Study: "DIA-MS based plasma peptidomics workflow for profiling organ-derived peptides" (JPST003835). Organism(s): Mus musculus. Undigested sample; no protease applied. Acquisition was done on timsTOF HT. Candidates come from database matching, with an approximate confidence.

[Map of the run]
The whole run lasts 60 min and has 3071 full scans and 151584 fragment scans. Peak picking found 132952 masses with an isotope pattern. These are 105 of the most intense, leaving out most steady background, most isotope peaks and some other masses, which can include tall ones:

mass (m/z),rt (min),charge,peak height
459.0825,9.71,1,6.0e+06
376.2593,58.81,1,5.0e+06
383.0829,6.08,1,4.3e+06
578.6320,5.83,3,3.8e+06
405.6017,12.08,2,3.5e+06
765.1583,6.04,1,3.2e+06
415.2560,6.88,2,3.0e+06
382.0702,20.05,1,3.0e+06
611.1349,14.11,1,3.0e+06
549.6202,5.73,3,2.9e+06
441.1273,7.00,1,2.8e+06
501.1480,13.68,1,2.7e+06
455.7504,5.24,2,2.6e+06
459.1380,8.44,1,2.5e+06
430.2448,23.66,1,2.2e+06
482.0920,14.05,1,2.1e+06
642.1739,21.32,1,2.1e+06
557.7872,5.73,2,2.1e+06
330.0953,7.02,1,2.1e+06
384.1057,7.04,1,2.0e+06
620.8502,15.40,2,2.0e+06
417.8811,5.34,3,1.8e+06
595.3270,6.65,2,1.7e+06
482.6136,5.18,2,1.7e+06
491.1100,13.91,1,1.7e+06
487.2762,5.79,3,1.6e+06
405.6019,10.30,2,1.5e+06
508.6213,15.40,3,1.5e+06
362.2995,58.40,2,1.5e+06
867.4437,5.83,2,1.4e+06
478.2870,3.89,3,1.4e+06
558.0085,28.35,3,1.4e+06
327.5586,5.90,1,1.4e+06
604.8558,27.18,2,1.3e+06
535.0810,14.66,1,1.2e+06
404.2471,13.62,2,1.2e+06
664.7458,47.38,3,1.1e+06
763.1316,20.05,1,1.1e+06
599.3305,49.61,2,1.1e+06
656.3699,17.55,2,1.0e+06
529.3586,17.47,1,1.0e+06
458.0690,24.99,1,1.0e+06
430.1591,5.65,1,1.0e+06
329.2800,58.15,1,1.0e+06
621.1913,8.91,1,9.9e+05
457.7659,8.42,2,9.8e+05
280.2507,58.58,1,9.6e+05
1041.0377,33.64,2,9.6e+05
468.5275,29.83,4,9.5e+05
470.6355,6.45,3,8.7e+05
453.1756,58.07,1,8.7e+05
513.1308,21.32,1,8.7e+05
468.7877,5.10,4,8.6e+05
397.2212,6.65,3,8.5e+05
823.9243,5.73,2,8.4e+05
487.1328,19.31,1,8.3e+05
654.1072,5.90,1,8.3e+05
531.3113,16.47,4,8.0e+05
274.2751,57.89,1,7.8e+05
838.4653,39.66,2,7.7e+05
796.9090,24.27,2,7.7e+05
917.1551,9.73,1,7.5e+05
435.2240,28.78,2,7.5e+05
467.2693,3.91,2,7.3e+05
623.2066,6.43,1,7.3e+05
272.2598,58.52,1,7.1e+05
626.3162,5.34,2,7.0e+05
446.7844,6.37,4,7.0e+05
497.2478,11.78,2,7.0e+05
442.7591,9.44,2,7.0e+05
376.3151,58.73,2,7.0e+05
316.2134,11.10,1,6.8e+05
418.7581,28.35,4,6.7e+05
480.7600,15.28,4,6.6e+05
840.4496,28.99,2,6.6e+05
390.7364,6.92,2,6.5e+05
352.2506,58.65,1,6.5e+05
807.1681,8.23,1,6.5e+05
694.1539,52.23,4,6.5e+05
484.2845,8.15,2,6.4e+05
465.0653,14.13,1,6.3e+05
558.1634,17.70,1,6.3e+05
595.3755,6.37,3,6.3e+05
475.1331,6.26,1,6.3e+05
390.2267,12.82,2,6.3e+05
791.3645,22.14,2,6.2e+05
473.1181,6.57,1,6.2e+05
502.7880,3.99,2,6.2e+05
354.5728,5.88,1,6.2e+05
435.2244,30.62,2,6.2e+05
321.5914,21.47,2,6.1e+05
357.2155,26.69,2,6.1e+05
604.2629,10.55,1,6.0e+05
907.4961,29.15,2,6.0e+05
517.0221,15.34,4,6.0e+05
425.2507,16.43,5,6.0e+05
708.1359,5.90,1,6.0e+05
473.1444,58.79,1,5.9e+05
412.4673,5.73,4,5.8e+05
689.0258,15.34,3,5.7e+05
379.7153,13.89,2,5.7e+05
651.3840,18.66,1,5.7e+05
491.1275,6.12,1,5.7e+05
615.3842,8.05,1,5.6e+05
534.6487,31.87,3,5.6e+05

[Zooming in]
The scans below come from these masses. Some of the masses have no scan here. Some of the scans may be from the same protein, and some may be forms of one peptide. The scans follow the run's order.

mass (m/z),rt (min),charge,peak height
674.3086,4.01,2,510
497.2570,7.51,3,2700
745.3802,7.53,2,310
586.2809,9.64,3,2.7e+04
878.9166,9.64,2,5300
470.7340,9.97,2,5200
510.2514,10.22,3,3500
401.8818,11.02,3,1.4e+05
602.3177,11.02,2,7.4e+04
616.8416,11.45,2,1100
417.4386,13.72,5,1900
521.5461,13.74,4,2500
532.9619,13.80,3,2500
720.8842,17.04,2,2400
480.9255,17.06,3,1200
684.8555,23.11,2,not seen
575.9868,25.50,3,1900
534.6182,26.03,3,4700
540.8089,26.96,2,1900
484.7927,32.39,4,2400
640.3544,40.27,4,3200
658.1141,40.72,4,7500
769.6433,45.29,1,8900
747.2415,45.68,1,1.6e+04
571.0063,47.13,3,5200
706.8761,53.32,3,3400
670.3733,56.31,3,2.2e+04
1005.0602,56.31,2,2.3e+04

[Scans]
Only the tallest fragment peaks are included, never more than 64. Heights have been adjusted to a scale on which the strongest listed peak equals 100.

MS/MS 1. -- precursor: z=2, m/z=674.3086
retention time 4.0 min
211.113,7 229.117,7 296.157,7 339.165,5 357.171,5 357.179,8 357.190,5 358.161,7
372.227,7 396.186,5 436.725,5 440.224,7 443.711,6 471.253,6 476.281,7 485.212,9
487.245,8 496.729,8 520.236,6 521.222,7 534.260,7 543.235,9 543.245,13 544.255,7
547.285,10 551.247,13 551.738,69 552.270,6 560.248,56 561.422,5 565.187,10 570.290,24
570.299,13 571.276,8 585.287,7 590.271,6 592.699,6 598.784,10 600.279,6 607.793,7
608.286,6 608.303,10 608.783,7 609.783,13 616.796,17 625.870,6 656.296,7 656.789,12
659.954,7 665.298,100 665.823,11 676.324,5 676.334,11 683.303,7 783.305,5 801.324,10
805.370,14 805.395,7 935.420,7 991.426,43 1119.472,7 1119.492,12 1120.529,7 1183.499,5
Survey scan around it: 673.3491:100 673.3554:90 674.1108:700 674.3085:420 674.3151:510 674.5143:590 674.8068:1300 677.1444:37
Ranked matches:
1. EVQGEEEKRED (0.99)
Interpreted peaks:
mz,ion
665.30,precursor-H2O^2
551.74,y9-NH3^2
560.25,y9^2
991.43,y8
805.37,y6
609.78,y10^2
543.25,b5
551.25,y9-H2O^2
1119.49,y9
547.29,y4
598.78,b10-H2O^2
801.32,b7
357.18,b3
229.12,b2
534.26,b9-H2O^2
607.79,b10^2
396.19,b4-H2O
783.31,b7-H2O
676.32,y5
339.17,b3-H2O

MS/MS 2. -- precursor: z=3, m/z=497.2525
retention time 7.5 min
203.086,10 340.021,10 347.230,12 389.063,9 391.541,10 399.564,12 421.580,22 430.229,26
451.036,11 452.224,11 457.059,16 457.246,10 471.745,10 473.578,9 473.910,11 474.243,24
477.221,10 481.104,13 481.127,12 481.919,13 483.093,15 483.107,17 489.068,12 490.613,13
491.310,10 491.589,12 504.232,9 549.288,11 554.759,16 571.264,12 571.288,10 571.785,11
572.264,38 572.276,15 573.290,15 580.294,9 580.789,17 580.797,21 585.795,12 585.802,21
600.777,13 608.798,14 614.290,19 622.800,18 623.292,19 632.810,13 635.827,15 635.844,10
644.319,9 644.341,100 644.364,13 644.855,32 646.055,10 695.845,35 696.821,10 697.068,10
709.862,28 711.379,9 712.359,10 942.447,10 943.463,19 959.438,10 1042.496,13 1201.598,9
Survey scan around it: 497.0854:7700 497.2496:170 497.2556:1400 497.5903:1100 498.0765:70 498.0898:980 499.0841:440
Ranked matches:
1. AMKQRYYSDTKV (0.99)
Interpreted peaks:
mz,ion
644.34,y10^2
572.26,b9^2
709.86,y11^2
635.83,y10-NH3^2
347.23,y3
549.29,y5
571.79,y9-NH3^2
473.91,y11^3 13C
571.29,y9-H2O^2
203.09,b2
712.36,y6
473.58,y11^3
580.29,y9^2

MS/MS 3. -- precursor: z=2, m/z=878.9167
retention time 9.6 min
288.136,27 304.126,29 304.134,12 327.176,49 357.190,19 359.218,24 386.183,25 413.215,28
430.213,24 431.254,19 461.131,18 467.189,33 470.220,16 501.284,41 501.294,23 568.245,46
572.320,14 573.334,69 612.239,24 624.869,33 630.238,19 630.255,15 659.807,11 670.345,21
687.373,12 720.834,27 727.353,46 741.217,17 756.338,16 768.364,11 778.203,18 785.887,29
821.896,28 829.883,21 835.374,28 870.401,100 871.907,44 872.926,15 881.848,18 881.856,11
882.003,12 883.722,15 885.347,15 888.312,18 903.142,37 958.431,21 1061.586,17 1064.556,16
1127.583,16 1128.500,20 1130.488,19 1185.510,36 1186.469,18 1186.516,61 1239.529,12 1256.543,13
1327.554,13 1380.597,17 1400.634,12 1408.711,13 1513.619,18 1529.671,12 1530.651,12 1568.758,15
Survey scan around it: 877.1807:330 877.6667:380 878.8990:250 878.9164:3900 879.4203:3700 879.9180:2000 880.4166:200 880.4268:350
Ranked matches:
1. VKMAAAGGGGGGGRYYGGGN (0.90)
Interpreted peaks:
mz,ion
870.40,precursor-NH3^2
727.35,b16^2
501.28,b5
1185.51,y14
467.19,y5
304.13,y4
413.22,b4-NH3
359.22,b3
1128.50,y13
1127.58,b14
630.26,y6
572.32,b6
1256.54,y15
1327.55,y16
1239.53,y15-NH3
1529.67,y18

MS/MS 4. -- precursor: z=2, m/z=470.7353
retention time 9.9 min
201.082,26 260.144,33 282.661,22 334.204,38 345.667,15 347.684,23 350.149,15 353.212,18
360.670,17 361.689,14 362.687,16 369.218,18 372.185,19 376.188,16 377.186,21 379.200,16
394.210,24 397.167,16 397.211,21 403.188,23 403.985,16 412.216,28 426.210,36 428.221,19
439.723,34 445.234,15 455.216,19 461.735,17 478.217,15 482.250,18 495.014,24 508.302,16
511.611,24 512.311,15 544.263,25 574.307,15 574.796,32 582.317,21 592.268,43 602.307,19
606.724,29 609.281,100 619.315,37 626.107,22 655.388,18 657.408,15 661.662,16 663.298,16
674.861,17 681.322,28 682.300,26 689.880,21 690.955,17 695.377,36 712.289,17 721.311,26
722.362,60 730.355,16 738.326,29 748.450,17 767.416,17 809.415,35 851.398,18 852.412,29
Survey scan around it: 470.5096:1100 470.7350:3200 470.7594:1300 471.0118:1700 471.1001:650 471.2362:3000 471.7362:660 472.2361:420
Ranked matches:
1. MKHPDIEA (0.99)
Interpreted peaks:
mz,ion
609.28,b5
722.36,b6
426.21,b7^2
809.42,y7
260.14,b2
681.32,y6
544.26,y5
455.22,int. PDIE
851.40,b7
461.74,precursor-H2O^2
350.15,int. HPD
361.69,b6^2

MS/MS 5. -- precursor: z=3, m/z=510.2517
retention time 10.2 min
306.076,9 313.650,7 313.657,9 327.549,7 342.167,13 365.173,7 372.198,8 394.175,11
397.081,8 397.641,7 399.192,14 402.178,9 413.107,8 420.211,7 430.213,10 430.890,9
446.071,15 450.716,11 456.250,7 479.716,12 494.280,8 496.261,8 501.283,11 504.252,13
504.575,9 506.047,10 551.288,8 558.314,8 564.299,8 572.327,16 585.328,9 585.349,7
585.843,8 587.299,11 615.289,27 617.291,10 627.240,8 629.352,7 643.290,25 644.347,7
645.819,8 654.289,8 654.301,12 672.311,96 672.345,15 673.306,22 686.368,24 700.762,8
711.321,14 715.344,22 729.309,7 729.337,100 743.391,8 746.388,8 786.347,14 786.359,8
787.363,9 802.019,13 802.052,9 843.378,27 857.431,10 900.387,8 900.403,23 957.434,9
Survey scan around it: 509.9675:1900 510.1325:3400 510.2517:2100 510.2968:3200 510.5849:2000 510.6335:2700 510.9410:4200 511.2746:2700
Against scan 3, the neutral mass is about 228.09 Da lighter. Shared peaks include scan 3's b5 and b6. Moved by the same mass: that scan's y13 to 900.40 (y10 here), y14 to 957.43 (y11 here).
Ranked matches:
1. VKMAAAGGGGGGGRYYG (0.99)
Interpreted peaks:
mz,ion
729.34,y7
672.31,y6
843.38,y9
615.29,y5
686.37,b8
900.40,y10
715.34,y16^2
572.33,b6
504.25,precursor-H2O^3
501.28,b5
857.43,b11
504.58,precursor-NH3^3
957.43,y11
645.82,b15^2
372.20,b9^2
564.30,b14^2
786.36,y8
743.39,b9
629.35,b7
365.17,y7^2
420.21,b11-H2O^2

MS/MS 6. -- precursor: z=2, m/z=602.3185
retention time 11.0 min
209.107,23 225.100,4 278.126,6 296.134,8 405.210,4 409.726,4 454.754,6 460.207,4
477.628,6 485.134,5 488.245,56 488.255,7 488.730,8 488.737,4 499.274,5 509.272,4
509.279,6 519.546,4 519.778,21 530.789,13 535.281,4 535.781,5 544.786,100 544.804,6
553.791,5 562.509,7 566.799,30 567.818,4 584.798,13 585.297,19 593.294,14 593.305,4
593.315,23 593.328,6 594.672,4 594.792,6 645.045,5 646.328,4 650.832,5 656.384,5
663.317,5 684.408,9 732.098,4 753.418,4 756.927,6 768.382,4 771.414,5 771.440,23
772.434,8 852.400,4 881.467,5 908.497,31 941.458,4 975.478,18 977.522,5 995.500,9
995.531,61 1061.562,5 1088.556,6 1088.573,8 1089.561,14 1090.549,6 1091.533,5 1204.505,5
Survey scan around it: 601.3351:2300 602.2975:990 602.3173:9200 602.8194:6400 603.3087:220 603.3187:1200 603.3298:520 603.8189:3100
Ranked matches:
1. AHSHSARVELP (0.99)
Interpreted peaks:
mz,ion
544.79,b10^2
995.53,y9
488.25,b9^2
908.50,y8
566.80,y10^2
771.44,y7
593.32,precursor-H2O^2
209.11,b2
975.48,b9
684.41,y6
296.13,b3
1088.56,b10
454.75,y8^2
278.13,b3-H2O
535.78,b10-H2O^2
977.52,y9-H2O
753.42,y7-H2O
225.10,int. HS

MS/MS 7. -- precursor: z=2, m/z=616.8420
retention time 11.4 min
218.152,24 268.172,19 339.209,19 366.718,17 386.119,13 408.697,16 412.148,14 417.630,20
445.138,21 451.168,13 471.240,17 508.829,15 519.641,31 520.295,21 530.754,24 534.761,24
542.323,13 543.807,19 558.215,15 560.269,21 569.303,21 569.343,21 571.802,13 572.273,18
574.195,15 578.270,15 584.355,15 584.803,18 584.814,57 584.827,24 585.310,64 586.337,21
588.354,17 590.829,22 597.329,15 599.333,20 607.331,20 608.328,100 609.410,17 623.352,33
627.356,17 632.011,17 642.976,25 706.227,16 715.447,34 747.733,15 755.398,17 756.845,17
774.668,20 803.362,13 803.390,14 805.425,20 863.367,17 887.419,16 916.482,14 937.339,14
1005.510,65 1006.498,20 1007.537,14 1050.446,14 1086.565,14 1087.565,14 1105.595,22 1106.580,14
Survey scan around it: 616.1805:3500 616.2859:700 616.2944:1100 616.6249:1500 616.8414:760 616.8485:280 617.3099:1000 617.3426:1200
Ranked matches:
1. KVETTEDLVAK (0.90)
Interpreted peaks:
mz,ion
608.33,precursor-NH3^2
1005.51,y9
218.15,y2
339.21,b3-H2O
803.39,b7
1086.57,b10
1087.57,y10-NH3

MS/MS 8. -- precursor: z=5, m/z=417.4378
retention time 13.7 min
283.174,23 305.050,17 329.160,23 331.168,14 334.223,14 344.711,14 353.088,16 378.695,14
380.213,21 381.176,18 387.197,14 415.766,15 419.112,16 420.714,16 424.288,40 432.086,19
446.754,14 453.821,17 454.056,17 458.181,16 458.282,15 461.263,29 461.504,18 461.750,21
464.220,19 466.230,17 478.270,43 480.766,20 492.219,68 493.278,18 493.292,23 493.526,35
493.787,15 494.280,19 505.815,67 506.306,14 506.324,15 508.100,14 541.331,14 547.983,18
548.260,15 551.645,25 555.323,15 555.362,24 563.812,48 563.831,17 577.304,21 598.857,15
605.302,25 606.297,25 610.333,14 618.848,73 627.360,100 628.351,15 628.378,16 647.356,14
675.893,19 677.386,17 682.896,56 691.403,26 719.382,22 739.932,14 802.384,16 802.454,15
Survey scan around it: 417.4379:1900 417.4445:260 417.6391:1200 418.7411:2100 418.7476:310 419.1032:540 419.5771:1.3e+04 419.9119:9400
Ranked matches:
1. LGRDYPKGADYFKRRLK (0.90)
Interpreted peaks:
mz,ion
627.36,y10^2
618.85,y10-NH3^2
492.22,int. GRDY
505.82,y7^2
682.90,y11-NH3^2
424.29,y6^2
691.40,y11^2
605.30,b5
555.36,y4-NH3
283.17,int. PKG
547.98,y13^3
415.77,y6-NH3^2
598.86,y9^2
739.93,y12^2

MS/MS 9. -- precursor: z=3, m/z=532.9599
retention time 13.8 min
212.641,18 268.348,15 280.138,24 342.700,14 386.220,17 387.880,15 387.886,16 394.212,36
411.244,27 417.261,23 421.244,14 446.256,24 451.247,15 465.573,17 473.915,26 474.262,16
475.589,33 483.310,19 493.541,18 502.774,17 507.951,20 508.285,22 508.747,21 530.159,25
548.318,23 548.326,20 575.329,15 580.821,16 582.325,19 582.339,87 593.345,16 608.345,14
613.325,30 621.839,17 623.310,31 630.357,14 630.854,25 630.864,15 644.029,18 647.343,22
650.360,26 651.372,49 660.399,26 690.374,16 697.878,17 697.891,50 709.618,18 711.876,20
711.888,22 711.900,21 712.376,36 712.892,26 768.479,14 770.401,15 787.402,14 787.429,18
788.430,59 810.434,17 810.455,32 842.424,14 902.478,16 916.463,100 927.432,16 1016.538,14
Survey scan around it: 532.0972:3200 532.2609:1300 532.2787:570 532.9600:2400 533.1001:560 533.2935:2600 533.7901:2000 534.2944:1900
Ranked matches:
1. RAVPASVEHGRVYVG (0.99)
Interpreted peaks:
mz,ion
916.46,y8
582.34,b6
712.38,y14-NH3^2
394.21,y7^2
810.46,b8
650.36,y6
711.89,b13^2
711.88,y14-H2O^2
212.64,b4^2
787.43,y7
621.84,b12-NH3^2
502.77,b10^2
474.26,b9^2
580.82,b11^2
593.35,y5
770.40,y7-NH3
630.86,b12^2 13C
630.36,b12^2

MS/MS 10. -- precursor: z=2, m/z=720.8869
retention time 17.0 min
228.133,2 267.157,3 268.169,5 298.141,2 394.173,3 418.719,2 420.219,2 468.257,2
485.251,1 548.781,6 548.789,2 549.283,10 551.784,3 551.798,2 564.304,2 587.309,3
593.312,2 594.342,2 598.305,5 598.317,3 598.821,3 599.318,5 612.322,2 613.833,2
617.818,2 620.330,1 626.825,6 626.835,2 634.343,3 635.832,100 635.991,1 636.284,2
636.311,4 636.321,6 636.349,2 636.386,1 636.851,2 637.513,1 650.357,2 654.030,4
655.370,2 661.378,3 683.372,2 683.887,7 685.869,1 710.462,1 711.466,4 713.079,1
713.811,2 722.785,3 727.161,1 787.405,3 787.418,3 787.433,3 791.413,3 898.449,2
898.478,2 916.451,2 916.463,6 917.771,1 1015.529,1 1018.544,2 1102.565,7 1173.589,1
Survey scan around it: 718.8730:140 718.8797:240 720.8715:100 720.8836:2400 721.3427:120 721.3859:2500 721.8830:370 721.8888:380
Compared with scan 9, the neutral mass is about 156.10 Da lighter. Recurring here: that scan's y6, y7 and y8.
Ranked matches:
1. AVPASVEHGRVYVG (0.99)
Interpreted peaks:
mz,ion
635.83,y12^2
1102.57,y10
626.83,y12-H2O^2
916.46,y8
268.17,b3
787.42,y7
791.41,b8
587.31,y11^2
551.78,y10^2
683.37,b13^2
650.36,y6
898.45,y8-H2O
1173.59,y11
1015.53,y9

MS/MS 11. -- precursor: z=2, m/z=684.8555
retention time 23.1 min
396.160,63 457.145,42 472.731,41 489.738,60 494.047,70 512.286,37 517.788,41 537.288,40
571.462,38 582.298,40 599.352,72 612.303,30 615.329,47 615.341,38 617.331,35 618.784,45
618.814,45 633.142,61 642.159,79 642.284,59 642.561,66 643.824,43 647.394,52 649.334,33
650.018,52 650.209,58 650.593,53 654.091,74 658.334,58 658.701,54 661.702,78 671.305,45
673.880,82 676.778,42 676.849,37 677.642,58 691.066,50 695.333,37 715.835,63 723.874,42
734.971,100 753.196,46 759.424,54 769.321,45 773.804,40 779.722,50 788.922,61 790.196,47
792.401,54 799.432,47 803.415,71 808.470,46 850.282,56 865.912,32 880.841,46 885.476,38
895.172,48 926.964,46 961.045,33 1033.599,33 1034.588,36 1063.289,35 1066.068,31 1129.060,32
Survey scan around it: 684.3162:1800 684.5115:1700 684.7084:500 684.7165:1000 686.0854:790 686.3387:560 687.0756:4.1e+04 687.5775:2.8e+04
Ranked matches: no reliable match

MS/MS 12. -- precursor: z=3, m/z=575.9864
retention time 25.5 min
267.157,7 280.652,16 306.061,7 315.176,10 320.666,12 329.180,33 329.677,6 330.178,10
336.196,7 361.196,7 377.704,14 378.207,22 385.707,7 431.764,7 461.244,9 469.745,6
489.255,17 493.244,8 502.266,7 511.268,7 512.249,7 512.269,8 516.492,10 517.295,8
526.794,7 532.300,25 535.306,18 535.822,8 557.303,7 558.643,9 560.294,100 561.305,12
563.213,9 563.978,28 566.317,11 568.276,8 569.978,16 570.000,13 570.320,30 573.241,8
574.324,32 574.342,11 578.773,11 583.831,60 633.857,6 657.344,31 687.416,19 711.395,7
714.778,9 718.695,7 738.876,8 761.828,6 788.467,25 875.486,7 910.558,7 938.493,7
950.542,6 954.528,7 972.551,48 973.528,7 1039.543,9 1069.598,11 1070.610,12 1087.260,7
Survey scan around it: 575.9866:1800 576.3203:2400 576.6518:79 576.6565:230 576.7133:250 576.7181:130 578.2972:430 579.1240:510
Ranked matches:
1. GRFQAPPPSTLLRQGT (0.99)
Interpreted peaks:
mz,ion
560.29,b5
583.83,y11^2
972.55,y9
329.18,b6^2
574.32,y5
657.34,b6
570.32,precursor-NH3^3
532.30,a5
788.47,y7
687.42,y6
535.31,y10^2
489.26,b4
569.98,precursor-H2O^3
280.65,b5^2
377.70,b7^2
320.67,b6-NH3^2
1070.61,y10 13C
1069.60,y10
461.24,y4
1039.54,b10
875.49,y8
557.30,y5-NH3
938.49,b9
526.79,y10-NH3^2
954.53,y9-H2O
511.27,b10-H2O^2
361.20,b3
711.40,b13^2
469.75,b9^2

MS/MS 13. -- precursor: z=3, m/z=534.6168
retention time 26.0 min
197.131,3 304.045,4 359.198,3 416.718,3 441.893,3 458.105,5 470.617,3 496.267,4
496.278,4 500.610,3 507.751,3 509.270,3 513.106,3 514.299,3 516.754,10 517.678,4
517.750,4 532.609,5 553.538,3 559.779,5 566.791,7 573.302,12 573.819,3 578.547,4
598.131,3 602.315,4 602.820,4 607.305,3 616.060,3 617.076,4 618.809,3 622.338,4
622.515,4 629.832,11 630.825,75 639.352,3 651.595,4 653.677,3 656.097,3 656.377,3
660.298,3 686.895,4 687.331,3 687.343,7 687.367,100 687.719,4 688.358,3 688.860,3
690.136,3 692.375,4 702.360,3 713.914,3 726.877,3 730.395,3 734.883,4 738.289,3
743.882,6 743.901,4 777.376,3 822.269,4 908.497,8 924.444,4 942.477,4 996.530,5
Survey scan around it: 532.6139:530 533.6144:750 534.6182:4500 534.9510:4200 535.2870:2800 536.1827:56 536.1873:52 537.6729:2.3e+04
Relative to scan 6, the neutral mass is about 398.21 Da heavier. Shared peaks include scan 6's y8 and y10^2. Shifted by that mass, divided by the ion's charge: that scan's b9^2 to 687.34 (b13^2 here), b10^2 to 743.90 (b14^2 here).
Ranked matches:
1. DLLGAHSHSARVELP (0.99)
Interpreted peaks:
mz,ion
687.37,y13^2
630.83,y12^2
573.30,b11^2
908.50,y8
566.79,y10^2
687.34,b13^2
602.82,y11^2 13C
496.28,y14^3
602.32,y11^2
743.90,b14^2
734.88,b14-H2O^2

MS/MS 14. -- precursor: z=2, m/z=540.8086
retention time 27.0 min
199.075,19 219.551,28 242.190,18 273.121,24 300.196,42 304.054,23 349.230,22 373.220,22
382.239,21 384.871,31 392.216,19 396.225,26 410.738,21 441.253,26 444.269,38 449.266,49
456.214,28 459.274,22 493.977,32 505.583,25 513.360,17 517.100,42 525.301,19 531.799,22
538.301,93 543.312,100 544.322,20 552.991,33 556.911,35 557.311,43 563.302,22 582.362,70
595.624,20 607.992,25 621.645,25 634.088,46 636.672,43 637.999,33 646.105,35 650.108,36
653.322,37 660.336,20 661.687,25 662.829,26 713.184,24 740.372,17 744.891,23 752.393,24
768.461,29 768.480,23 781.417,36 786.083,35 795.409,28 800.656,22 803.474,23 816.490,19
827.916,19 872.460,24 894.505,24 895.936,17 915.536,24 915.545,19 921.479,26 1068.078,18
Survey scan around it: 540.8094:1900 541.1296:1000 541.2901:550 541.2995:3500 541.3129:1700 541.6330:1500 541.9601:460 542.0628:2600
Ranked matches:
1. SVLKDPKFF (0.99)
Interpreted peaks:
mz,ion
543.31,b5
538.30,y4
449.27,b8-H2O^2
300.20,b3
653.32,y5
781.42,y6
768.46,b7
441.25,y3
894.51,y7
915.54,b8
373.22,int. PKF
531.80,precursor-H2O^2
525.30,b5-H2O

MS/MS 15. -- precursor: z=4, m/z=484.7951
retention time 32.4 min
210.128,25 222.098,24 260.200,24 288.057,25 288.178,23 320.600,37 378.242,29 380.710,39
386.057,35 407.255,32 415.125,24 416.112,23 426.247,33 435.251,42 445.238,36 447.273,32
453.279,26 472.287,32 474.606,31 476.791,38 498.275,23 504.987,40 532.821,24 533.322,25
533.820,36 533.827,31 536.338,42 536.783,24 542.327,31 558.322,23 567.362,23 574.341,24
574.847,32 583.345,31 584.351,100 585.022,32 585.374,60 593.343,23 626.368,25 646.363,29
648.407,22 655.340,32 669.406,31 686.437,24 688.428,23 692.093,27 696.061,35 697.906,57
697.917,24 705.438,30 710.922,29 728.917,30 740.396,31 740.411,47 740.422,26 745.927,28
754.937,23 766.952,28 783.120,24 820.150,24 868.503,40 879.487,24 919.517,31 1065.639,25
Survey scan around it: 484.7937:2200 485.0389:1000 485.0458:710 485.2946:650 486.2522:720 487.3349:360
Ranked matches:
1. SVLKNTKTPVKFWFLK (0.99)
Interpreted peaks:
mz,ion
740.41,y5
868.50,y6
426.25,y6-NH3^2
574.85,y9-H2O^2 13C
533.83,y8^2 13C2
542.33,b5
583.35,y9^2
745.93,y12-H2O^2
533.32,y8^2 13C
532.82,y8^2
574.34,y9-H2O^2
260.20,y2
697.92,y11^2
754.94,y12^2
593.34,y4

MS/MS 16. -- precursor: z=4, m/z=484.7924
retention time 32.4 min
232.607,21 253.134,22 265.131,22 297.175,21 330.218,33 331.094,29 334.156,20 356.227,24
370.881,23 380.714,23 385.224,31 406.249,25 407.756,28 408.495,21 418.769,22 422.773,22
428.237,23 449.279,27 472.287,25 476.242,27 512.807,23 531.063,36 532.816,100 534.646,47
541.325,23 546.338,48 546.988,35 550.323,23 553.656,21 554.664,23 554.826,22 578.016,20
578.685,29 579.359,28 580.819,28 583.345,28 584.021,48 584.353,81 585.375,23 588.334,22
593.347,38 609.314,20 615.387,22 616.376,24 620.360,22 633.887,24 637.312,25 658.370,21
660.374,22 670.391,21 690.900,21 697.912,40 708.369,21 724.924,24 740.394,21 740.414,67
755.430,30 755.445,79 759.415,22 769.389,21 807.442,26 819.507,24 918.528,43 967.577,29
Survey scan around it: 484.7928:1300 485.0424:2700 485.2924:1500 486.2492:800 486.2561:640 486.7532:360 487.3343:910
The same precursor as scan 15 and at about the same time. Recurring here: that scan's y4, y5, y8^2, y9^2 and y11^2.
Ranked matches:
1. SVLKNTKTPVKFWFLK (0.90)
Interpreted peaks:
mz,ion
532.82,y8^2
584.35,y14^3 13C
740.41,y5
584.02,y14^3
697.91,y11^2
593.35,y4
967.58,y7
583.35,y9^2
297.18,y4^2

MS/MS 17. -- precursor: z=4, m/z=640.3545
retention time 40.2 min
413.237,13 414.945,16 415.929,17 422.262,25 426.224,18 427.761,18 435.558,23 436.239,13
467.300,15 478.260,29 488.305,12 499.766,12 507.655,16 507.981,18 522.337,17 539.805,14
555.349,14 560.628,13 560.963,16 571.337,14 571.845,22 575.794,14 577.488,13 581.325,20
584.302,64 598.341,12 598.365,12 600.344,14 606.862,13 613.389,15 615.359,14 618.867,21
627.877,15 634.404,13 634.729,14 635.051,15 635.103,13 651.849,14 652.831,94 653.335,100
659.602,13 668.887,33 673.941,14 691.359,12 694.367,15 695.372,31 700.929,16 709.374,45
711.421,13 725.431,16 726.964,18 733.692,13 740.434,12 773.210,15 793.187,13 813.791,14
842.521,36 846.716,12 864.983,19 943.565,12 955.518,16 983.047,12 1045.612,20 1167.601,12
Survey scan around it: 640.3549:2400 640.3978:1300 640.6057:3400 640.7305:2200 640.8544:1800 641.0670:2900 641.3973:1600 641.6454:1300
Ranked matches:
1. GSHGARLLYPDHIPTTPLQKMLL (0.90)
Interpreted peaks:
mz,ion
653.34,b12^2 13C
652.83,b12^2
584.30,b11^2
709.37,b13^2
842.52,y7
478.26,b9^2
435.56,b12^3
618.87,y11-H2O^2
955.52,b9
467.30,int. PLQK
627.88,y11^2
571.34,y10^2
575.79,b11-NH3^2
615.36,y5-NH3
711.42,int. PLQKML
1167.60,b11
943.57,y8
598.34,int. PLQKM

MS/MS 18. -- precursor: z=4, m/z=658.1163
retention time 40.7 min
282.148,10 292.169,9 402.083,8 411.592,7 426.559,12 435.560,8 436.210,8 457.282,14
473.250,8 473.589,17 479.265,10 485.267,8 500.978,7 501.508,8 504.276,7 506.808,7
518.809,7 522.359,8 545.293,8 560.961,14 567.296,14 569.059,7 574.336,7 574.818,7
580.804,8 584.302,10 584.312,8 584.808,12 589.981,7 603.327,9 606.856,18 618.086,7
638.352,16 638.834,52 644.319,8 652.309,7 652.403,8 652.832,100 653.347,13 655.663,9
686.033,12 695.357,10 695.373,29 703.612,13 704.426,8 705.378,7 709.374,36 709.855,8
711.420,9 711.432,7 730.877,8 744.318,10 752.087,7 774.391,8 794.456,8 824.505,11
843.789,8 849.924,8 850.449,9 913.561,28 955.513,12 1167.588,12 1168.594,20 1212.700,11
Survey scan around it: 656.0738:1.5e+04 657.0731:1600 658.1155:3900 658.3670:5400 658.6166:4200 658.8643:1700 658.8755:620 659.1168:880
Against scan 17, this peptide measures about 71.05 Da heavier. Recurring here: scan 17's b9, b11, b11^2, b12^2, b12^3 and b13^2. Moved by the same mass, divided by the ion's charge: scan 17's y7 to 913.56 (y8 here), y10^2 to 606.86 (y11^2 here).
Ranked matches:
1. GSHGARLLYPDHIPTTPLQKMLLA (0.60)
Interpreted peaks:
mz,ion
652.83,b12^2
709.37,b13^2
913.56,y8
606.86,y11^2
638.35,int. PTTPLQ
457.28,y8^2
955.51,b9
1167.59,b11
584.81,b11^2 13C
1212.70,y11
584.30,b11^2
711.42,int. PLQKML
644.32,b12-NH3^2
473.25,b13^3
435.56,b12^3

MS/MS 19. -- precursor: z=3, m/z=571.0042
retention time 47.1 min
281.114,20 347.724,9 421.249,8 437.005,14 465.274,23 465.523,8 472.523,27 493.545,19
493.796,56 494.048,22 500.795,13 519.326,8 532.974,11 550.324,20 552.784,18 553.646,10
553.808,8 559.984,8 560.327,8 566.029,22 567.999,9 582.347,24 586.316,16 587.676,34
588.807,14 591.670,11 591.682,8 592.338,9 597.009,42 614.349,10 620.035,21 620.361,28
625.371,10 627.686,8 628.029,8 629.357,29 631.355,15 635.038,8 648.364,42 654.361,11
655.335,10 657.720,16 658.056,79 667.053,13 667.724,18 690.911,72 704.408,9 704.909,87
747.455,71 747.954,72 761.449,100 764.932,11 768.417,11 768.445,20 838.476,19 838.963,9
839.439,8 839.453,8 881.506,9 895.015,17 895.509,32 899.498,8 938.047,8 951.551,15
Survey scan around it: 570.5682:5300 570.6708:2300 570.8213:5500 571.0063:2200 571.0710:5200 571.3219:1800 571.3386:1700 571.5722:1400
Ranked matches: no peptide assigned

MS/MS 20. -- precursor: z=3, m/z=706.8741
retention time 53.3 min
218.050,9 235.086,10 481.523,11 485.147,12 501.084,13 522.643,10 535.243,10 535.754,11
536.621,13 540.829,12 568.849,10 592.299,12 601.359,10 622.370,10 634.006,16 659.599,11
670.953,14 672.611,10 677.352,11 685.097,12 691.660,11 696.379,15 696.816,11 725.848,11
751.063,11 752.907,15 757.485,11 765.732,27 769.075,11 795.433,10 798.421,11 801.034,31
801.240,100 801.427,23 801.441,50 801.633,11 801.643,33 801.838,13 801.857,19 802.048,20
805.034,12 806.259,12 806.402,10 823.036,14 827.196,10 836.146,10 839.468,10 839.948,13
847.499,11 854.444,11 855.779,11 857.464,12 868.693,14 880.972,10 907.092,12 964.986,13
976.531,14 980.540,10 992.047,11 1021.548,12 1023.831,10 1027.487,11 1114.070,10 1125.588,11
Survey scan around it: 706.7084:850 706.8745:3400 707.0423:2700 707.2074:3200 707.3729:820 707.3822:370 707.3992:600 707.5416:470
Ranked matches: not identified

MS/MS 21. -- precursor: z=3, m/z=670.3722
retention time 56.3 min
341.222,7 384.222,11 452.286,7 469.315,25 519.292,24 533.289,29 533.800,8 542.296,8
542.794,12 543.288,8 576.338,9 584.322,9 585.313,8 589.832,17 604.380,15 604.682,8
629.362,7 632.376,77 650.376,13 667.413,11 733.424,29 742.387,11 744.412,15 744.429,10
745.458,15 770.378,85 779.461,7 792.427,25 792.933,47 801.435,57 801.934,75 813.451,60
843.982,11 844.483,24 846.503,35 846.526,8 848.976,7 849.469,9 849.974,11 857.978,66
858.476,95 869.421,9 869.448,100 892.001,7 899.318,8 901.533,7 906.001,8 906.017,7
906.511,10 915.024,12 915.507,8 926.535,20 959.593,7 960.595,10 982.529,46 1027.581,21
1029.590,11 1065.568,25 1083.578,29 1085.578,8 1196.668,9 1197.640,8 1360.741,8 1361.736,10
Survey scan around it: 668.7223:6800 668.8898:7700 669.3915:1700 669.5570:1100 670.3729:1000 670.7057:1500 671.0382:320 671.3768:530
Ranked matches:
1. [Acetyl]-ANSLRGEVLTLYKNLLY (0.99)
Interpreted peaks:
mz,ion
869.45,b8
858.48,b15^2 13C
770.38,b7
801.93,b14^2 13C
857.98,b15^2
813.45,y6
801.44,b14^2
792.93,b14-H2O^2 13C
982.53,b9
1083.58,b10
533.29,b10-H2O^2
469.32,int. KNLL
1065.57,b10-H2O
792.43,b14-H2O^2
519.29,int. LYKN
1027.58,y8
926.54,y7
589.83,b11-H2O^2
744.41,b13^2
742.39,a7
849.97,b15-NH3^2 13C
906.51,b16-NH3^2 13C
1196.67,b11
849.47,b15-NH3^2
542.30,b10^2
906.00,b16-NH3^2
848.98,b15-H2O^2

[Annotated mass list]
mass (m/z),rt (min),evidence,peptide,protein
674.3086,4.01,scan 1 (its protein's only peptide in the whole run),EVQGEEEKRED,Pex14 (rests on one peptide)
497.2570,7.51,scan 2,AMKQRYYSDTKV,Etfrf1
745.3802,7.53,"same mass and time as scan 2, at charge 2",AMKQRYYSDTKV,Etfrf1
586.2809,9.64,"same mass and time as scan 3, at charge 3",VKMAAAGGGGGGGRYYGGGN,Hnrnpl
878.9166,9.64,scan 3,VKMAAAGGGGGGGRYYGGGN,Hnrnpl
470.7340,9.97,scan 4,MKHPDIEA,Cyp2a5
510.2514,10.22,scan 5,VKMAAAGGGGGGGRYYG,Hnrnpl
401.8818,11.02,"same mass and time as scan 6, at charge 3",AHSHSARVELP,Urad
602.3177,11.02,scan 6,AHSHSARVELP,Urad
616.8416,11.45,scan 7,KVETTEDLVAK,Etfb
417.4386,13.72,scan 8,LGRDYPKGADYFKRRLK,Etfrf1
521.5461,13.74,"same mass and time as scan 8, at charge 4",LGRDYPKGADYFKRRLK,Etfrf1
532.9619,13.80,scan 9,RAVPASVEHGRVYVG,Hsd3b7
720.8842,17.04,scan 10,AVPASVEHGRVYVG,Hsd3b7
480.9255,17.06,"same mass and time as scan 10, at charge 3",AVPASVEHGRVYVG,Hsd3b7
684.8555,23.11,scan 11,no label,-
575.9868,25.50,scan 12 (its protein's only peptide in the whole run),GRFQAPPPSTLLRQGT,Ints5 (rests on one peptide)
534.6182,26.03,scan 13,DLLGAHSHSARVELP,Urad
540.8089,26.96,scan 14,SVLKDPKFF,Cyp2a5 (or a close relative)
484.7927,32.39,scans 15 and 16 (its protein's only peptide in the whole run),SVLKNTKTPVKFWFLK,Uggt1 (rests on one peptide)
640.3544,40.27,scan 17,GSHGARLLYPDHIPTTPLQKMLL,Coq4
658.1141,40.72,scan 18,GSHGARLLYPDHIPTTPLQKMLLA (uncertain),"Coq4, if the peptide is right"
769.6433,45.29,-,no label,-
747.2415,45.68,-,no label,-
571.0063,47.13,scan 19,no label,-
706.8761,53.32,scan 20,no label,-
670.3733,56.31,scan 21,[Acetyl]-ANSLRGEVLTLYKNLLY,Etfrf1
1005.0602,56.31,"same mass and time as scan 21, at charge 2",[Acetyl]-ANSLRGEVLTLYKNLLY,Etfrf1

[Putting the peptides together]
- Scans 2, 8 and 21: 3 peptides of Electron transfer flavoprotein regulatory factor 1 (Etfrf1, Q91V16). These scans cover residues 2-35 and 75-86 of its 86 residues.
- Scans 3 and 5: 2 peptides of Heterogeneous nuclear ribonucleoprotein L (Hnrnpl, Q8R081). These scans cover residues 33-52 of its 586 residues.
- Scans 4 and 14: 2 peptides of Cytochrome P450 2A5 (Cyp2a5, P20852). These scans cover residues 318-325 and 397-405 of its 494 residues. 1 of the peptides could also come from a close relative.
- Scans 6 and 13: 2 peptides of 2-oxo-4-hydroxy-4-carboxy-5-ureidoimidazoline decarboxylase (Urad, Q283N4). These scans cover residues 164-178 of its 178 residues.
- Scans 9 and 10: 2 peptides of 3 beta-hydroxysteroid dehydrogenase type 7 (Hsd3b7, Q9EQC1). These scans cover residues 218-232 of its 369 residues.